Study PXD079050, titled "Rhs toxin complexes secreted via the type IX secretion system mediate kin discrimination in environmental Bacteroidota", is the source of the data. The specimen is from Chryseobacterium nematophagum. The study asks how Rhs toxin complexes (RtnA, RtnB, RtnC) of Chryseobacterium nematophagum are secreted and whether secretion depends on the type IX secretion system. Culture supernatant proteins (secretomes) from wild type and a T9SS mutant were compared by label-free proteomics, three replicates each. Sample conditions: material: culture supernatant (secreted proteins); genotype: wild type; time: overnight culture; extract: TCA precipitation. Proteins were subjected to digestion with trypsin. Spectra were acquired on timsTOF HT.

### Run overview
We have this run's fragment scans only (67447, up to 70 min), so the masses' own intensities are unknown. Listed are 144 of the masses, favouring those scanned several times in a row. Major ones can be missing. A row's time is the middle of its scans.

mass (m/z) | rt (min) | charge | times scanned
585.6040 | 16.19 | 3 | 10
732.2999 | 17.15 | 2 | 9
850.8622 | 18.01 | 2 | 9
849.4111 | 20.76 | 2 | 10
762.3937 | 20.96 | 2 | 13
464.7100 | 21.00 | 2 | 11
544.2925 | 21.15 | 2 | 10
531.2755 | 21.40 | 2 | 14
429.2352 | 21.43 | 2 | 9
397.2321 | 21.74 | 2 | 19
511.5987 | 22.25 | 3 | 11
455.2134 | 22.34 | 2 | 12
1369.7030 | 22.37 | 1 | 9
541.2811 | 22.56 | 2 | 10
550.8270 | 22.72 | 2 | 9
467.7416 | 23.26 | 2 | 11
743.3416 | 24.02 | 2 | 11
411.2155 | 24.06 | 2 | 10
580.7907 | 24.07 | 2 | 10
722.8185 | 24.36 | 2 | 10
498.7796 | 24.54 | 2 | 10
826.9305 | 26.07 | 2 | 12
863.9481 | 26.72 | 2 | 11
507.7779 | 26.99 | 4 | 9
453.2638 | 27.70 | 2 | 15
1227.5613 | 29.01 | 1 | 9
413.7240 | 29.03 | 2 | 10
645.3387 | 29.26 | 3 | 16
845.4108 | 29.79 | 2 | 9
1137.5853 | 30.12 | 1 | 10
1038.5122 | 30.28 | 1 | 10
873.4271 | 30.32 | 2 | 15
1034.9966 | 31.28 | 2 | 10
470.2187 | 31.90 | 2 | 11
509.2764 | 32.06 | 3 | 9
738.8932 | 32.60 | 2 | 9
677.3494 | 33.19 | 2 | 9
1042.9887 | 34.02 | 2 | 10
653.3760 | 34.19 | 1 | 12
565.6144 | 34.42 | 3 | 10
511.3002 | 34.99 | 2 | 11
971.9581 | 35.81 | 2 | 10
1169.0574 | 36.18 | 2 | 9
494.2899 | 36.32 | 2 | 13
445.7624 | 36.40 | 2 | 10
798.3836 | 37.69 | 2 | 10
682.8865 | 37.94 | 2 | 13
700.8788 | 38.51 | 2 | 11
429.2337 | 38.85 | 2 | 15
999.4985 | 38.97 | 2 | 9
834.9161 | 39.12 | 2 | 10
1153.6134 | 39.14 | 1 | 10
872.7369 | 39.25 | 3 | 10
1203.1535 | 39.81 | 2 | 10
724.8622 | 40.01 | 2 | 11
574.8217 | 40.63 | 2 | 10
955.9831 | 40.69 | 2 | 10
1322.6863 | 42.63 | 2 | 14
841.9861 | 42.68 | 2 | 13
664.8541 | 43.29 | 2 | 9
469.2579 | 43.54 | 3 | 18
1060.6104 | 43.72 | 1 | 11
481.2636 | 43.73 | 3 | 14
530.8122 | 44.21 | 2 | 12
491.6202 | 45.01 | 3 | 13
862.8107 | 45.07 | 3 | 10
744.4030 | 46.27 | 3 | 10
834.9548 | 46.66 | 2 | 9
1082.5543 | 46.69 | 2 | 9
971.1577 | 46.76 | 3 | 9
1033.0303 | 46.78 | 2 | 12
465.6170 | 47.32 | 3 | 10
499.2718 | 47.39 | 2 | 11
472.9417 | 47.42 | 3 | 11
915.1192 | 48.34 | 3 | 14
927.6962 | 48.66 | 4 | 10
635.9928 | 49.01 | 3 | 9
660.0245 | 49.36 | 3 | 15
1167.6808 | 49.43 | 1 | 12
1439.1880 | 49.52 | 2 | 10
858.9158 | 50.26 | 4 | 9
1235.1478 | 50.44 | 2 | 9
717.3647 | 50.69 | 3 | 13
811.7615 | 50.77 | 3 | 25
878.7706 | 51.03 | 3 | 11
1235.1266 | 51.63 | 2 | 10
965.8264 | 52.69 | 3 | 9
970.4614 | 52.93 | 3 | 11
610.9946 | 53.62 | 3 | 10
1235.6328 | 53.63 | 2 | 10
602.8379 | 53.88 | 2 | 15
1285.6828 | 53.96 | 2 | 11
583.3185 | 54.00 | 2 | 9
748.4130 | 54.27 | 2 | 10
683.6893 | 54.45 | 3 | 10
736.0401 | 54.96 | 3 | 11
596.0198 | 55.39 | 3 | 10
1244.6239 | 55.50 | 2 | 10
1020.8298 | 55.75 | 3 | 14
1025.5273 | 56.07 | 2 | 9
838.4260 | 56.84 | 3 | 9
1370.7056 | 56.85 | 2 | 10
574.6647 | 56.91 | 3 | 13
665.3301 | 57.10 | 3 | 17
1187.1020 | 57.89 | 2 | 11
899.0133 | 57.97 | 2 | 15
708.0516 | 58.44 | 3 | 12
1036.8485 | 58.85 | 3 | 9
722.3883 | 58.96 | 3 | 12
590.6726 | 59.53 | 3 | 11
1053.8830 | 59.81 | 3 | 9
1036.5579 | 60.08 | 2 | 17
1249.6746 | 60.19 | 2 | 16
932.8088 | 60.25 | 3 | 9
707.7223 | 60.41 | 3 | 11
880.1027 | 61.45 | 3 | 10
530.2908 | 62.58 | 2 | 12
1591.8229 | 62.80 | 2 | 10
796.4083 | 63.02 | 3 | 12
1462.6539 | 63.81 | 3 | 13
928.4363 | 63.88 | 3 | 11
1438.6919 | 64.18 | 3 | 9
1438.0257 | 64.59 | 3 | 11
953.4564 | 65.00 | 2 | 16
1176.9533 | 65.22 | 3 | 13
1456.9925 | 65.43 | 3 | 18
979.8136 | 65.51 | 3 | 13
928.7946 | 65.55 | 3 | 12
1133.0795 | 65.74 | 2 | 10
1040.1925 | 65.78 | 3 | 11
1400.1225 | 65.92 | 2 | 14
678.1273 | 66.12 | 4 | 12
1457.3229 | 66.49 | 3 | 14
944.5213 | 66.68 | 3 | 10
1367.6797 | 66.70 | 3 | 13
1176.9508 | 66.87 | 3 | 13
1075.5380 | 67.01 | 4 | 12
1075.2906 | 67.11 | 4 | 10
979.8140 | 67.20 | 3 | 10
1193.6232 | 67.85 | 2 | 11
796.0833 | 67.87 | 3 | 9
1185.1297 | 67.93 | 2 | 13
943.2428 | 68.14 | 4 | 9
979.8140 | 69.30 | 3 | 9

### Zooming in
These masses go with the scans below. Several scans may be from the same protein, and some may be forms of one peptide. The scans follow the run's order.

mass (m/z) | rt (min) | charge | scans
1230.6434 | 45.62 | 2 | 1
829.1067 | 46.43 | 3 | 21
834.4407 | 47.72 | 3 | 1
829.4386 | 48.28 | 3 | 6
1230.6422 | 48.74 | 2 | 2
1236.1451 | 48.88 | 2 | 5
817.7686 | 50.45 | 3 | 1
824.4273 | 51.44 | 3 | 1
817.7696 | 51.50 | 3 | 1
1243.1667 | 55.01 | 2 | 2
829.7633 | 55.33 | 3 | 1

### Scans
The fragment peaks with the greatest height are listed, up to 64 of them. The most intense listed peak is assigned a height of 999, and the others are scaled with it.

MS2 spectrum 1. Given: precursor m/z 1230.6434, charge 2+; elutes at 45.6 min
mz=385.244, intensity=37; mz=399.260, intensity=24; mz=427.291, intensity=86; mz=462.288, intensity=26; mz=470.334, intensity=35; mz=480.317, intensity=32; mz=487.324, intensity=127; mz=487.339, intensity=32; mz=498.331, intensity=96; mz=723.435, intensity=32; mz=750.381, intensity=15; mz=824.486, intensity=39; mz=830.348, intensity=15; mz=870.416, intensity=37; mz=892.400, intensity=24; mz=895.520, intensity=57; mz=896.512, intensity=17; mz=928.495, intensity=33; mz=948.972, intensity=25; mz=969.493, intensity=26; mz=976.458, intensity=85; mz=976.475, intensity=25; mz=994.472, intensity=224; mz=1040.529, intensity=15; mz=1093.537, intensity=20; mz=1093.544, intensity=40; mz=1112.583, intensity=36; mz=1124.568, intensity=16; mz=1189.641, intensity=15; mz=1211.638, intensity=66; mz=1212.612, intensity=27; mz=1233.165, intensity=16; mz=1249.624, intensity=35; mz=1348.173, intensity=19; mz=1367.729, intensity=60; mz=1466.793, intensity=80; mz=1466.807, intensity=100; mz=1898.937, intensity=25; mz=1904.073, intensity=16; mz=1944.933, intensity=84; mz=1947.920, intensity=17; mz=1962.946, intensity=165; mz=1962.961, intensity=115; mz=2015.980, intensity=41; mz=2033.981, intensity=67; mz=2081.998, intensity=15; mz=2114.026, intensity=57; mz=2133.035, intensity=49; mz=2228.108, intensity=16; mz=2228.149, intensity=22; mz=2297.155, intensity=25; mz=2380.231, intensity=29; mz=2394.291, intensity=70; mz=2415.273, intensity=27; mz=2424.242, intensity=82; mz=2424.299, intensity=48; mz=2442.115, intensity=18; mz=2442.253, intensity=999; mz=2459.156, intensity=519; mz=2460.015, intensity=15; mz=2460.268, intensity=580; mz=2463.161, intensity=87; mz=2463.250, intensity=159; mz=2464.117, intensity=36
Potential peptides:
#1 TLIVAPQTAGC(+57.02)VGVVPMQC(+47.98)LQVK: 80%
From: DUF4377 domain-containing protein (D1632_09285, A0A3M7LDV6), if the peptide is right
Explained peaks: 487.32 [y4], 994.47 [y8], 1093.54 [y9], 1249.62 [y11], 1962.95 [y18], 2033.98 [y19], 2133.04 [y20], 427.29 [b4], 498.33 [b5], 723.44 [b7], 824.49 [b8], 895.52 [b9], 1112.58 [b11], 1211.64 [b12], 1367.73 [b14], 1466.81 [b15], 1944.93 [y18-H2O], 2015.98 [y19-H2O], 2228.11 [y21-H2O], 480.32 [b5-H2O], 2297.16 [b22-NH3], 470.33 [a5], 2460.27 [prec]

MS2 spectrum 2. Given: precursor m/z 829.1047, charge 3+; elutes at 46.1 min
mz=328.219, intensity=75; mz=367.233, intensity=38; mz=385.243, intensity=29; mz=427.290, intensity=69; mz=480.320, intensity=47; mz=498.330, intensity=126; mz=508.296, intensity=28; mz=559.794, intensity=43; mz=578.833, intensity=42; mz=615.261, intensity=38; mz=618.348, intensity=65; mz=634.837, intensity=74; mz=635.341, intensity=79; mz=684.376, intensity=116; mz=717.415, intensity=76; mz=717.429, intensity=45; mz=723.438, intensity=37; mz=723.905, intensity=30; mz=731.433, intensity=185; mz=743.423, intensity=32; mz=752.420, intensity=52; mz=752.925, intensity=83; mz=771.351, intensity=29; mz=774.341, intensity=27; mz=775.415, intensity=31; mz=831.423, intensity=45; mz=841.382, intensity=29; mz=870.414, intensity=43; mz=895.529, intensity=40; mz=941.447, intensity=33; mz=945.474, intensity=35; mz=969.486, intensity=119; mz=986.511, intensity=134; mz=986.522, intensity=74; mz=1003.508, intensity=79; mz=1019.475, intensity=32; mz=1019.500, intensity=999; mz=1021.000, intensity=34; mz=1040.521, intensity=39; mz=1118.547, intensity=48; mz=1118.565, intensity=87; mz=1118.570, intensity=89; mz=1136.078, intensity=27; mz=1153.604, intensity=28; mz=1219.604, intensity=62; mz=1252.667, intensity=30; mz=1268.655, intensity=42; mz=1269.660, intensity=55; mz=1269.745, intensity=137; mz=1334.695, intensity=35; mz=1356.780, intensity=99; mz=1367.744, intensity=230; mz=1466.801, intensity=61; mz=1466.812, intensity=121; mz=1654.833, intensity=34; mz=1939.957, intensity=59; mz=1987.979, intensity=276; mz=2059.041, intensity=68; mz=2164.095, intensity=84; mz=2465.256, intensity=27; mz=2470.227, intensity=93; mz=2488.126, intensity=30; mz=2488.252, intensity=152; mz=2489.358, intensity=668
Potential peptides:
#1 TLIVAPQTAGC(+57.02)VGVVPM(+15.99)QC(+57.02)LQVK: 99%
From: DUF4377 domain-containing protein (D1632_09285, A0A3M7LDV6)
Explained peaks: 775.42 [y6], 1019.50 [y8], 1118.57 [y9], 559.79 [y9++], 831.42 [y15++], 1987.98 [y18], 2059.04 [y19], 1136.08 [y21++], 328.22 [b3], 427.29 [b4], 498.33 [b5], 723.44 [b7], 895.53 [b9], 1268.66 [b13], 1367.74 [b14], 1466.80 [b15], 1021.00 [y19-H2O++], 480.32 [b5-H2O], 1269.66 [b13 iso1]

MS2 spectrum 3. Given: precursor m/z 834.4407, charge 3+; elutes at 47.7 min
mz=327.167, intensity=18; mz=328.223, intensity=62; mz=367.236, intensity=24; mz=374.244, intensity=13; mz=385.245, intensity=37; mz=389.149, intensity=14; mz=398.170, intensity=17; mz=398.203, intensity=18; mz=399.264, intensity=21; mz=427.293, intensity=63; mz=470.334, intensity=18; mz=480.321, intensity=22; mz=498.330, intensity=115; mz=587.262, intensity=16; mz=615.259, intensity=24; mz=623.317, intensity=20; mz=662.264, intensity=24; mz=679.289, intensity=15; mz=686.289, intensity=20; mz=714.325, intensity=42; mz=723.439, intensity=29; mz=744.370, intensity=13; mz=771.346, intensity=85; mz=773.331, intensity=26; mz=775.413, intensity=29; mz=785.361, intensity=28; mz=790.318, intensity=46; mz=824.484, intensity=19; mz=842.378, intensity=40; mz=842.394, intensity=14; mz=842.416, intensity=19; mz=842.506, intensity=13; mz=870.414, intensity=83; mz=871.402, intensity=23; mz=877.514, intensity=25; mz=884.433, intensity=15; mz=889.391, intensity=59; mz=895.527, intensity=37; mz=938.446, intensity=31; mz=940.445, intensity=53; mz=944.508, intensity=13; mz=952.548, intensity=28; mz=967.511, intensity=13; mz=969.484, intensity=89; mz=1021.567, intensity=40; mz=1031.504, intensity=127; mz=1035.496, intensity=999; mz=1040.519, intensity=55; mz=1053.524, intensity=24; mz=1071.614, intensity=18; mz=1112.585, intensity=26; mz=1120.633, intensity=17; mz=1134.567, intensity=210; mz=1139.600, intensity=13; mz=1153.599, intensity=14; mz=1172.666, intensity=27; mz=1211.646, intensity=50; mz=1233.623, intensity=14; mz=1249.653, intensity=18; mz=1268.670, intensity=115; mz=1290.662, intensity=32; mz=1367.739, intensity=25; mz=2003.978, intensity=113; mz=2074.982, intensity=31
Relative to scan 2, the neutral mass is about 16.01 Da heavier. Recurring here: scan 2's b3, b4, b5, b7, b9, b13, b14 and y6. Moved by the same mass: that scan's y8 to 1035.50, y9 to 1134.57, y18 to 2003.98.
Potential peptides:
#1 TLIVAPQTAGC(+57.02)VGVVPM(+31.99)QC(+57.02)LQVK: 90%
From: DUF4377 domain-containing protein (D1632_09285, A0A3M7LDV6)
Explained peaks: 374.24 [y3], 775.41 [y6], 938.45 [y7], 1035.50 [y8], 1134.57 [y9], 1233.62 [y10], 1290.66 [y11], 2003.98 [y18], 328.22 [b3], 427.29 [b4], 498.33 [b5], 723.44 [b7], 824.48 [b8], 895.53 [b9], 952.55 [b10], 1112.59 [b11], 1211.65 [b12], 1268.67 [b13], 1367.74 [b14], 480.32 [b5-H2O], 877.51 [b9-H2O], 470.33 [a5], 327.17 [int PQT], 389.15 [int PM(+31.99)Q], 398.20 [int APQT], 615.26 [int PQTAGC(+57.02)], 662.26 [int PM(+31.99)QC(+57.02)L]

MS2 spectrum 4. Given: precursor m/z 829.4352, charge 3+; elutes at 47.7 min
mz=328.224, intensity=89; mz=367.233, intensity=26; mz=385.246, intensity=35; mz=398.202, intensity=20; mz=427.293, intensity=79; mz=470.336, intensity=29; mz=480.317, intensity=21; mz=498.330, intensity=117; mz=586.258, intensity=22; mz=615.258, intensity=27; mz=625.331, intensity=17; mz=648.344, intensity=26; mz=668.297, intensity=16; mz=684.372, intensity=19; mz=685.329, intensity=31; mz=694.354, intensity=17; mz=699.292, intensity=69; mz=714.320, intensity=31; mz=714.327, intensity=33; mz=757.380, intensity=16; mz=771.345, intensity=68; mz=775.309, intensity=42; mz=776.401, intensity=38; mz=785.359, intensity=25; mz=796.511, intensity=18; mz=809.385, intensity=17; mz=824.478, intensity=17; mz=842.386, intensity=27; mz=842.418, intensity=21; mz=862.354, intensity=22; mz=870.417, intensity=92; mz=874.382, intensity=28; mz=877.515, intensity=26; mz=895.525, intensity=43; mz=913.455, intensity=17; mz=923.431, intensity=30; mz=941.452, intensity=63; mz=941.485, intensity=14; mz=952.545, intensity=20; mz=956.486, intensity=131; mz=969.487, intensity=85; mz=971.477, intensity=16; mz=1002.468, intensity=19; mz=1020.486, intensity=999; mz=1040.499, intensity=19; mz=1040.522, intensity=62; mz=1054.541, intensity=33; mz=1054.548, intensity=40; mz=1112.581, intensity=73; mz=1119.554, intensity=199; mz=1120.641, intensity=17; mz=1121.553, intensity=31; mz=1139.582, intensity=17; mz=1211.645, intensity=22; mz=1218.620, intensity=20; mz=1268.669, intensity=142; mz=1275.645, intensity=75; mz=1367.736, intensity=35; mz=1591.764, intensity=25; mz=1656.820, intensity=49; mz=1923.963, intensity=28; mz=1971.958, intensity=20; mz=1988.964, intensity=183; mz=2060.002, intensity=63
Against scan 2, the neutral mass is about 0.99 Da heavier. The peaks in common include that scan's b3, b4, b5, b9, b13 and b14. Shifted by that mass: that scan's y6 to 776.40, y8 to 1020.49, y9 to 1119.55, y18 to 1988.96, y19 to 2060.00.
Potential peptides:
#1 TLIVAPQTAGC(+57.02)VGVVPM(+15.99)QC(+57.02)LQ(+0.98)VK: 85%
#2 TLIVAPQTAGC(+57.02)VGVVPM(+15.99)Q(+0.98)C(+57.02)LQVK: 10%
From: DUF4377 domain-containing protein (D1632_09285, A0A3M7LDV6)
Explained peaks (best match): 648.34 [y5], 776.40 [y6], 923.43 [y7], 1020.49 [y8], 1119.55 [y9], 1218.62 [y10], 1275.65 [y11], 1591.76 [y14], 1988.96 [y18], 2060.00 [y19], 328.22 [b3], 427.29 [b4], 498.33 [b5], 895.53 [b9], 952.55 [b10], 1112.58 [b11], 1211.65 [b12], 1268.67 [b13], 1367.74 [b14], 956.49 [y8-CH4SO], 480.32 [b5-H2O], 877.52 [b9-H2O], 470.34 [a5], 398.20 [int APQT], 615.26 [int PQTAGC(+57.02)], 775.31 [int PM(+15.99)QC(+57.02)LQ(+0.98)]

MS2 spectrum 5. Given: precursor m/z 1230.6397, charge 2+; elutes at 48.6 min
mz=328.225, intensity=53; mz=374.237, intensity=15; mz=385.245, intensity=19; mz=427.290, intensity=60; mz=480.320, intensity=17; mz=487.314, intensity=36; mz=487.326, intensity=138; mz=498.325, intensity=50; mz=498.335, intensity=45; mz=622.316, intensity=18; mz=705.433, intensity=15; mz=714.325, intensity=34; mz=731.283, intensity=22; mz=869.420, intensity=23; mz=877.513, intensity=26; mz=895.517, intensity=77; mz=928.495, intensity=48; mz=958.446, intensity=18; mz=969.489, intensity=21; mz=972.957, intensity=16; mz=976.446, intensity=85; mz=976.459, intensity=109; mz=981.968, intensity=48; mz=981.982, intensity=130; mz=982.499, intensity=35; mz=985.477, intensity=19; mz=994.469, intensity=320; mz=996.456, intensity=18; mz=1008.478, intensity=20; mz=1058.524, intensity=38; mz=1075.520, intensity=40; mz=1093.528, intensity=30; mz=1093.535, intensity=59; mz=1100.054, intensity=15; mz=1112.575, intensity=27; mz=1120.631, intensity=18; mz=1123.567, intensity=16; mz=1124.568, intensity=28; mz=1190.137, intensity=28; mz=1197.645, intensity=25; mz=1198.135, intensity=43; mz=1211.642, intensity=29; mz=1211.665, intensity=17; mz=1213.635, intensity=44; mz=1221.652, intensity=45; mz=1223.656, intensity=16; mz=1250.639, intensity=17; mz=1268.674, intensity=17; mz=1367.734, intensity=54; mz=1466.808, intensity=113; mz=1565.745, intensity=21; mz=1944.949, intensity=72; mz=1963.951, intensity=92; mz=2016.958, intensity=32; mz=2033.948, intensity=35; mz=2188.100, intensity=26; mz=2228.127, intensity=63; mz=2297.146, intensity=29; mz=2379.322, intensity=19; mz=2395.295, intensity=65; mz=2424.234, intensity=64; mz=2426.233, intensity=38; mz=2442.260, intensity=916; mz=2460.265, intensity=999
Relative to scan 2, this peptide measures about 25.03 Da lighter. Shared peaks include scan 2's b3, b4, b5, b9, b13, b14 and b15. Shifted by that mass, divided by the ion's charge: scan 2's y8 to 994.47, y9 to 1093.54, y21++ to 1123.57.
Potential peptides:
#1 TLIVAPQTAGC(+57.02)VGVVPMQC(+47.98)LQVK: 80%
From: DUF4377 domain-containing protein (D1632_09285, A0A3M7LDV6), if the peptide is right
Explained peaks: 374.24 [y3], 487.33 [y4], 994.47 [y8], 1093.54 [y9], 1565.75 [y14], 869.42 [y16++], 981.98 [y18++], 2033.95 [y19], 1123.57 [y21++], 328.23 [b3], 427.29 [b4], 498.33 [b5], 895.52 [b9], 1112.58 [b11], 1211.64 [b12], 1268.67 [b13], 1367.73 [b14], 1466.81 [b15], 1944.95 [y18-H2O], 972.96 [y18-H2O++], 2016.96 [y19-NH3], 1008.48 [y19-H2O++], 1058.52 [y20-NH3++], 2228.13 [y21-H2O], 480.32 [b5-H2O], 705.43 [b7-H2O], 877.51 [b9-H2O], 1250.64 [b13-H2O], 2297.15 [b22-NH3], 1221.65 [prec-H2O++], 2460.27 [prec]

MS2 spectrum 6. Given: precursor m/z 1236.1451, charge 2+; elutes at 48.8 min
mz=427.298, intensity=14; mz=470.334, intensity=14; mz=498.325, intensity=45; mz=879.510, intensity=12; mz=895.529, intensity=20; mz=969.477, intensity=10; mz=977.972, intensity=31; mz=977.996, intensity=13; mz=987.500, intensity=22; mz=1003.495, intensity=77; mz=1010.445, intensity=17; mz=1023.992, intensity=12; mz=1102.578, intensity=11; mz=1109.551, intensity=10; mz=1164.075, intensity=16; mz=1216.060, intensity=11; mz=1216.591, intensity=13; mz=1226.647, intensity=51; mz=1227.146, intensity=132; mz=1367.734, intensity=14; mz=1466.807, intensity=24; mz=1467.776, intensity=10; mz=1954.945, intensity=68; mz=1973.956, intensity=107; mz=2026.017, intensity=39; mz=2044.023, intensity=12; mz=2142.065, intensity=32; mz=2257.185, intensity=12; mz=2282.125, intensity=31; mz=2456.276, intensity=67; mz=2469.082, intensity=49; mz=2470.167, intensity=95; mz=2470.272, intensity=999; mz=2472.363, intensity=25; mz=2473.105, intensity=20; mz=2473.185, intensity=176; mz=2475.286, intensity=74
Potential peptides:
#1 TLIVAPQTAGC(+57.02)VGVVPMQC(+57.02)LQ(+0.98)VK via the M+1 peak: 20%
#2 TLIVAPQTAGC(+57.02)VGVVPMQ(+0.98)C(+57.02)LQVK via the M+1 peak: 20%
#3 TLIVAPQTAGC(+57.02)VGVVPMQ(+0.98)C(+57.02)LQ(+0.98)VK: 15%
From: DUF4377 domain-containing protein (D1632_09285, A0A3M7LDV6), if the peptide is right
Explained peaks (best match): 2044.02 [y19], 427.30 [b4], 498.33 [b5], 895.53 [b9], 1367.73 [b14], 1466.81 [b15], 1954.95 [y18-H2O], 977.97 [y18-H2O++], 2026.02 [y19-H2O], 470.33 [a5], 1226.65 [prec-H2O++], 1227.15 [prec-NH3++]

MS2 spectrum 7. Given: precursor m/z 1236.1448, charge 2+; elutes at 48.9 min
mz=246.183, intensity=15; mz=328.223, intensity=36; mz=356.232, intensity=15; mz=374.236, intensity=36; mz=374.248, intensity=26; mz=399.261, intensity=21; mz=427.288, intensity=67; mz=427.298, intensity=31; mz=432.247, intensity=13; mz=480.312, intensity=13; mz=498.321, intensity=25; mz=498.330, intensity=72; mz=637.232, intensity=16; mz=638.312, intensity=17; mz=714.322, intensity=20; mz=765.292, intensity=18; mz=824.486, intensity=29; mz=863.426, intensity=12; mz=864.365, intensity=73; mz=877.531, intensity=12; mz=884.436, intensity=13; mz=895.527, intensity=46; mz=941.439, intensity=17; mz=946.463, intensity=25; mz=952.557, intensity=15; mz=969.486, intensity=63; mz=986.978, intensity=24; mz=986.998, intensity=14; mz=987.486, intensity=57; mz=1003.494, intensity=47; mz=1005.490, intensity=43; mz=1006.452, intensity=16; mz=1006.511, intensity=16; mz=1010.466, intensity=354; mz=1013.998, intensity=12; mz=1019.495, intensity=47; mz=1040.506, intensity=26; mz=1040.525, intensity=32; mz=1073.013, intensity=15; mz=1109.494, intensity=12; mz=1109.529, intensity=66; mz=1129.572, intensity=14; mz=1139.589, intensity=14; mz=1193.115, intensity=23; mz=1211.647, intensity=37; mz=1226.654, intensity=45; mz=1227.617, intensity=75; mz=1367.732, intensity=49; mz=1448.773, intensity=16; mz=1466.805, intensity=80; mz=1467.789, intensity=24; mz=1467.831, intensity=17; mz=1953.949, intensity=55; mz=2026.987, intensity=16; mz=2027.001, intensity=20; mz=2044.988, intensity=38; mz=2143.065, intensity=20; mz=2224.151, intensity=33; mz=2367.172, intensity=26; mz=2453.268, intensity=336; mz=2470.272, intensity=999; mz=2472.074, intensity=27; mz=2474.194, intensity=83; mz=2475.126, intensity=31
Potential peptides:
#1 TLIVAPQTAGC(+57.02)VGVVPMQ(+0.98)C(+57.02)LQ(+0.98)VK: 25%
#2 TLIVAPQTAGC(+57.02)VGVVPMQ(+0.98)C(+57.02)LQVK via the M+1 peak: 20%
From: DUF4377 domain-containing protein (D1632_09285, A0A3M7LDV6), if the peptide is right
Explained peaks (best match): 246.18 [y2], 1005.49 [y8], 987.49 [y18++], 2044.99 [y19], 328.22 [b3], 427.29 [b4], 498.33 [b5], 824.49 [b8], 895.53 [b9], 952.56 [b10], 1211.65 [b12], 1367.73 [b14], 1466.81 [b15], 2026.99 [y19-H2O], 1014.00 [y19-H2O++], 480.31 [b5-H2O], 877.53 [b9-H2O], 1448.77 [b15-H2O], 1227.62 [prec-NH3++]

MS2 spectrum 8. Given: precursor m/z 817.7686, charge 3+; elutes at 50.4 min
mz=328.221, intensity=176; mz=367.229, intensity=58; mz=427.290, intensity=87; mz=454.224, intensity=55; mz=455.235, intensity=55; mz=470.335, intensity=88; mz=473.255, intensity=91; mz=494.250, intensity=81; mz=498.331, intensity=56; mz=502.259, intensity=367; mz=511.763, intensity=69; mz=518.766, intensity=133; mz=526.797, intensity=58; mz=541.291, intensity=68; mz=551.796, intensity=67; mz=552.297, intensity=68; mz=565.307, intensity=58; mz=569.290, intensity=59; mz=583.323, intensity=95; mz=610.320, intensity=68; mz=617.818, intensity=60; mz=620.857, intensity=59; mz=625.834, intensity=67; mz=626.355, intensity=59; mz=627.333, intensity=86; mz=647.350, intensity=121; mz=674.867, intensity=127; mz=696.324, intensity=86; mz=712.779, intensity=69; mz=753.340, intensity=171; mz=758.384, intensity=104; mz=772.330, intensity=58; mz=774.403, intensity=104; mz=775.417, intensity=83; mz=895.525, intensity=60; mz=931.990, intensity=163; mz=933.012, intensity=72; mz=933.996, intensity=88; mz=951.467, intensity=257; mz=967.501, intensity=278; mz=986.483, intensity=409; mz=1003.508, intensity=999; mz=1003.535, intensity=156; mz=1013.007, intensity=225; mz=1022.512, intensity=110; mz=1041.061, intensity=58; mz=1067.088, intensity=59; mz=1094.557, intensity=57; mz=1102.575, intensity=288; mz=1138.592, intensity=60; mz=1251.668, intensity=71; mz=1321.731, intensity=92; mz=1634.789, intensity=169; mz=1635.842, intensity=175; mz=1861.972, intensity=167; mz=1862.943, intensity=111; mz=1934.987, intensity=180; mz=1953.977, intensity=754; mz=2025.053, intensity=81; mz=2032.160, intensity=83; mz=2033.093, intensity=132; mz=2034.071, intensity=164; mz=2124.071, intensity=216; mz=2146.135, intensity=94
Potential peptides: no confident match

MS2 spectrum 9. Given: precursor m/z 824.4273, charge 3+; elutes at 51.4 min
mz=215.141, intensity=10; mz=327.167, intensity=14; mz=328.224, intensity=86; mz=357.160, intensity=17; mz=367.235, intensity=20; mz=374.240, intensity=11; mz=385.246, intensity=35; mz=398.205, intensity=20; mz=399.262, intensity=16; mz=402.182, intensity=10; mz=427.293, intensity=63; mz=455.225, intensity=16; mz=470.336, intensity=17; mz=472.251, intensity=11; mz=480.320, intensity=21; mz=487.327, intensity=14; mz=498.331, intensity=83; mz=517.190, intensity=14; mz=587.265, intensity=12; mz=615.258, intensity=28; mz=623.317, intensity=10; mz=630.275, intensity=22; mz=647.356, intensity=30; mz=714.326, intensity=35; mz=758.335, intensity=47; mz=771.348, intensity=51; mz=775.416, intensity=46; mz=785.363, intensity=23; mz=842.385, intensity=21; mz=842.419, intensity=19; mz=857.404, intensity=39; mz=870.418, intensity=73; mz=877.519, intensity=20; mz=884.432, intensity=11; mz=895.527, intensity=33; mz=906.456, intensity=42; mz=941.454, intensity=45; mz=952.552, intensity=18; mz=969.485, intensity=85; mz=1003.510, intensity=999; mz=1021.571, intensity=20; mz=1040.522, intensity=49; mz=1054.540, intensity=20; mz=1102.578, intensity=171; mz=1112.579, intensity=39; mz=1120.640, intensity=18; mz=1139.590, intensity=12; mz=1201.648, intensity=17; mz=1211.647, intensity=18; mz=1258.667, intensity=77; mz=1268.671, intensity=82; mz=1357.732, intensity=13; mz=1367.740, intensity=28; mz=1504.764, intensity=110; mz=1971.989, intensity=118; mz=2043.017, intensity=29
Potential peptides:
#1 TLIVAPQTAGC(+57.02)VGVVPMQ(+0.98)C(+57.02)LQVK via the M+1 peak: 90%
From: DUF4377 domain-containing protein (D1632_09285, A0A3M7LDV6)
Explained peaks: 374.24 [y3], 487.33 [y4], 647.36 [y5], 215.14 [b2], 328.22 [b3], 427.29 [b4], 498.33 [b5], 895.53 [b9], 952.55 [b10], 1112.58 [b11], 1211.65 [b12], 1268.67 [b13], 1367.74 [b14], 480.32 [b5-H2O], 877.52 [b9-H2O], 470.34 [a5]

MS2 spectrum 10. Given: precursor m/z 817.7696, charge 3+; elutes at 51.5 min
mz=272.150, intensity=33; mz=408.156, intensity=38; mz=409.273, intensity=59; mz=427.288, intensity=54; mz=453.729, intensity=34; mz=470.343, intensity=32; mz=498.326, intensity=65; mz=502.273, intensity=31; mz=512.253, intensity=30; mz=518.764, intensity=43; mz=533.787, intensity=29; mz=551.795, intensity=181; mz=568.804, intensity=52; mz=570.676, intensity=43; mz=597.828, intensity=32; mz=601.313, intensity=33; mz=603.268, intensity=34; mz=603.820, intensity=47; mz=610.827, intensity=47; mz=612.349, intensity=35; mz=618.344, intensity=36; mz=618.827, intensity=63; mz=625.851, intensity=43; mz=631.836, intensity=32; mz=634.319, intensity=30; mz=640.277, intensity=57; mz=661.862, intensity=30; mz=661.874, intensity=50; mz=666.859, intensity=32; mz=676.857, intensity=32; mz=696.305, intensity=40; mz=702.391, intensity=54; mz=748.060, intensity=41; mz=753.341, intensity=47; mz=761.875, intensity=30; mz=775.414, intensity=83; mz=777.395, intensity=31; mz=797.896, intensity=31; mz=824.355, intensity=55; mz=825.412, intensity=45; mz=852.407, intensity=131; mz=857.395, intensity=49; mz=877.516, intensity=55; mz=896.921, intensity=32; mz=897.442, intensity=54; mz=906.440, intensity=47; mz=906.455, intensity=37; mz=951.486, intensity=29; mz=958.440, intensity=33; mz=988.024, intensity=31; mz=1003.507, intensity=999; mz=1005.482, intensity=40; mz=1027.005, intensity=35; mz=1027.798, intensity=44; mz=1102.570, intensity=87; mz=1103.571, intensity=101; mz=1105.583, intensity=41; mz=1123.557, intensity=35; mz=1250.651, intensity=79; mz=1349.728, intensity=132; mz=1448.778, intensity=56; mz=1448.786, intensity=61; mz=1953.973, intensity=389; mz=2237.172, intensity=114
Potential peptides:
#1 TLIVAPQT(-18.01)AGC(+57.02)VGVVPMQC(+57.02)LQVK: 35%
From: DUF4377 domain-containing protein (D1632_09285, A0A3M7LDV6), if the peptide is right
Explained peaks: 775.41 [y6], 906.46 [y7], 453.73 [y7++], 1003.51 [y8], 1102.57 [y9], 551.80 [y9++], 1953.97 [y18], 2237.17 [y21], 427.29 [b4], 498.33 [b5], 877.52 [b9], 1250.65 [b13], 1349.73 [b14], 1448.79 [b15], 409.27 [b4-H2O], 1103.57 [y9 iso1]

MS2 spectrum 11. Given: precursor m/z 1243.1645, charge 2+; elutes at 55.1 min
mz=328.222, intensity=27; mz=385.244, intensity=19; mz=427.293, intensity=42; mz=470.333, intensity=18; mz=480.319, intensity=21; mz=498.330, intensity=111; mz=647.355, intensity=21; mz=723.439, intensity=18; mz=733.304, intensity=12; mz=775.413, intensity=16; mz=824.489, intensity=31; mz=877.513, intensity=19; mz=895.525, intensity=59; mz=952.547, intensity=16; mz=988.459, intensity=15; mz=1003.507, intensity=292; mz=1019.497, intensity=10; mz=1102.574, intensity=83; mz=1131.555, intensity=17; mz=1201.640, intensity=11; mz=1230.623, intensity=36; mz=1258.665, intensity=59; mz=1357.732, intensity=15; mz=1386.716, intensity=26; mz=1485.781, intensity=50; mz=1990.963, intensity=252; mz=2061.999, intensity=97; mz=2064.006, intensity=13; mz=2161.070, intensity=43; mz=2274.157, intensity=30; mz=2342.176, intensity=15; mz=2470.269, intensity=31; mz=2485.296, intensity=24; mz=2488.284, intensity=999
The same neutral mass as scan 2, in a different charge state, but 9 min later. Recurring here: scan 2's b3, b4, b5, b7, b9, y6 and y8.
Potential peptides:
#1 TLIVAPQTAGC(+57.02)VGVVPM(+15.99)QC(+57.02)LQVK: 90%
From: DUF4377 domain-containing protein (D1632_09285, A0A3M7LDV6)
Explained peaks: 647.36 [y5], 775.41 [y6], 1019.50 [y8], 328.22 [b3], 427.29 [b4], 498.33 [b5], 723.44 [b7], 824.49 [b8], 895.53 [b9], 952.55 [b10], 480.32 [b5-H2O], 877.51 [b9-H2O], 470.33 [a5], 2485.30 [prec]

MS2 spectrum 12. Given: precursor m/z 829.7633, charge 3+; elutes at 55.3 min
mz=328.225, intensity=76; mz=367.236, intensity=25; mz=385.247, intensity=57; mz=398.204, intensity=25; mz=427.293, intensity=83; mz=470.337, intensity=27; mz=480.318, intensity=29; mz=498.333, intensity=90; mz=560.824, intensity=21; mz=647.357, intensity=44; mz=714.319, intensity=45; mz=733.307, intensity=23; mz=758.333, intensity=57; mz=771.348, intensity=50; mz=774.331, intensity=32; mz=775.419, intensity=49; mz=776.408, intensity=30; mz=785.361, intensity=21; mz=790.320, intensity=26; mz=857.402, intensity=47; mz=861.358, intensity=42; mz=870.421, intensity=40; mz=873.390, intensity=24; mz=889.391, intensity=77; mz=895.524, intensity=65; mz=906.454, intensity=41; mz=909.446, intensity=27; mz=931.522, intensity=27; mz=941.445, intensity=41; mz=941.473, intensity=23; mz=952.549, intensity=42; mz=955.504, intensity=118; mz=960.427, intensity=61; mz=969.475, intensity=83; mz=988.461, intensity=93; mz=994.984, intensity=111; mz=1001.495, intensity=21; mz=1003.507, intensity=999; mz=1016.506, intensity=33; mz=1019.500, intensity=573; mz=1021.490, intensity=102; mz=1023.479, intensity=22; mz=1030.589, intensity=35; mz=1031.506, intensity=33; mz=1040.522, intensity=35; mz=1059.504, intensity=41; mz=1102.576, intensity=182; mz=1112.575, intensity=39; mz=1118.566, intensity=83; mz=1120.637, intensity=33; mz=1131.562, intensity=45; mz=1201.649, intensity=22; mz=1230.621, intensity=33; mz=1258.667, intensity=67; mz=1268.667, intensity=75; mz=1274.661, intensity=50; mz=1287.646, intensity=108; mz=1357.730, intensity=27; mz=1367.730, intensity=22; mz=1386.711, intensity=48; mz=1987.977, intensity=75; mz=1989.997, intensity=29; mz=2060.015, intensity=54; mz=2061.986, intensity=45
Potential peptides:
#1 TLIVAPQTAGC(+57.02)VGVVPM(+15.99)Q(+0.98)C(+57.02)LQVK via the M+1 peak: 75%
From: DUF4377 domain-containing protein (D1632_09285, A0A3M7LDV6), if the peptide is right
Explained peaks: 647.36 [y5], 776.41 [y6], 994.98 [y18++], 2060.02 [y19], 328.23 [b3], 427.29 [b4], 498.33 [b5], 895.52 [b9], 952.55 [b10], 1112.58 [b11], 1268.67 [b13], 1367.73 [b14], 1021.49 [y19-H2O++], 480.32 [b5-H2O], 470.34 [a5]

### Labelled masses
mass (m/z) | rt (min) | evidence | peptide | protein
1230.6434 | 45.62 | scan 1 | TLIVAPQTAGC(+57.02)VGVVPMQC(+47.98)LQVK (uncertain) | DUF4377 domain-containing protein (A0A3M7LDV6), if the peptide is right
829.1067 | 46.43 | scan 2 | TLIVAPQTAGC(+57.02)VGVVPM(+15.99)QC(+57.02)LQVK | DUF4377 domain-containing protein (A0A3M7LDV6)
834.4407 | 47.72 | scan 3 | TLIVAPQTAGC(+57.02)VGVVPM(+31.99)QC(+57.02)LQVK | DUF4377 domain-containing protein (A0A3M7LDV6)
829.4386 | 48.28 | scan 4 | TLIVAPQTAGC(+57.02)VGVVPM(+15.99)QC(+57.02)LQ(+0.98)VK (site uncertain) | DUF4377 domain-containing protein (A0A3M7LDV6)
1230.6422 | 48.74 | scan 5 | TLIVAPQTAGC(+57.02)VGVVPMQC(+47.98)LQVK (uncertain) | DUF4377 domain-containing protein (A0A3M7LDV6), if the peptide is right
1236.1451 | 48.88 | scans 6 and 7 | TLIVAPQTAGC(+57.02)VGVVPMQ(+0.98)C(+57.02)LQ(+0.98)VK (only a guess) | DUF4377 domain-containing protein (A0A3M7LDV6), if the peptide is right
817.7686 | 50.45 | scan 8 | unlabelled | -
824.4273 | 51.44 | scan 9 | TLIVAPQTAGC(+57.02)VGVVPMQ(+0.98)C(+57.02)LQVK via the M+1 peak | DUF4377 domain-containing protein (A0A3M7LDV6)
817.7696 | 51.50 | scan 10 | TLIVAPQT(-18.01)AGC(+57.02)VGVVPMQC(+57.02)LQVK (only a guess) | DUF4377 domain-containing protein (A0A3M7LDV6), if the peptide is right
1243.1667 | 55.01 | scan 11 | TLIVAPQTAGC(+57.02)VGVVPM(+15.99)QC(+57.02)LQVK | DUF4377 domain-containing protein (A0A3M7LDV6)
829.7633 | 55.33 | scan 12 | TLIVAPQTAGC(+57.02)VGVVPM(+15.99)Q(+0.98)C(+57.02)LQVK via the M+1 peak (uncertain) | DUF4377 domain-containing protein (A0A3M7LDV6), if the peptide is right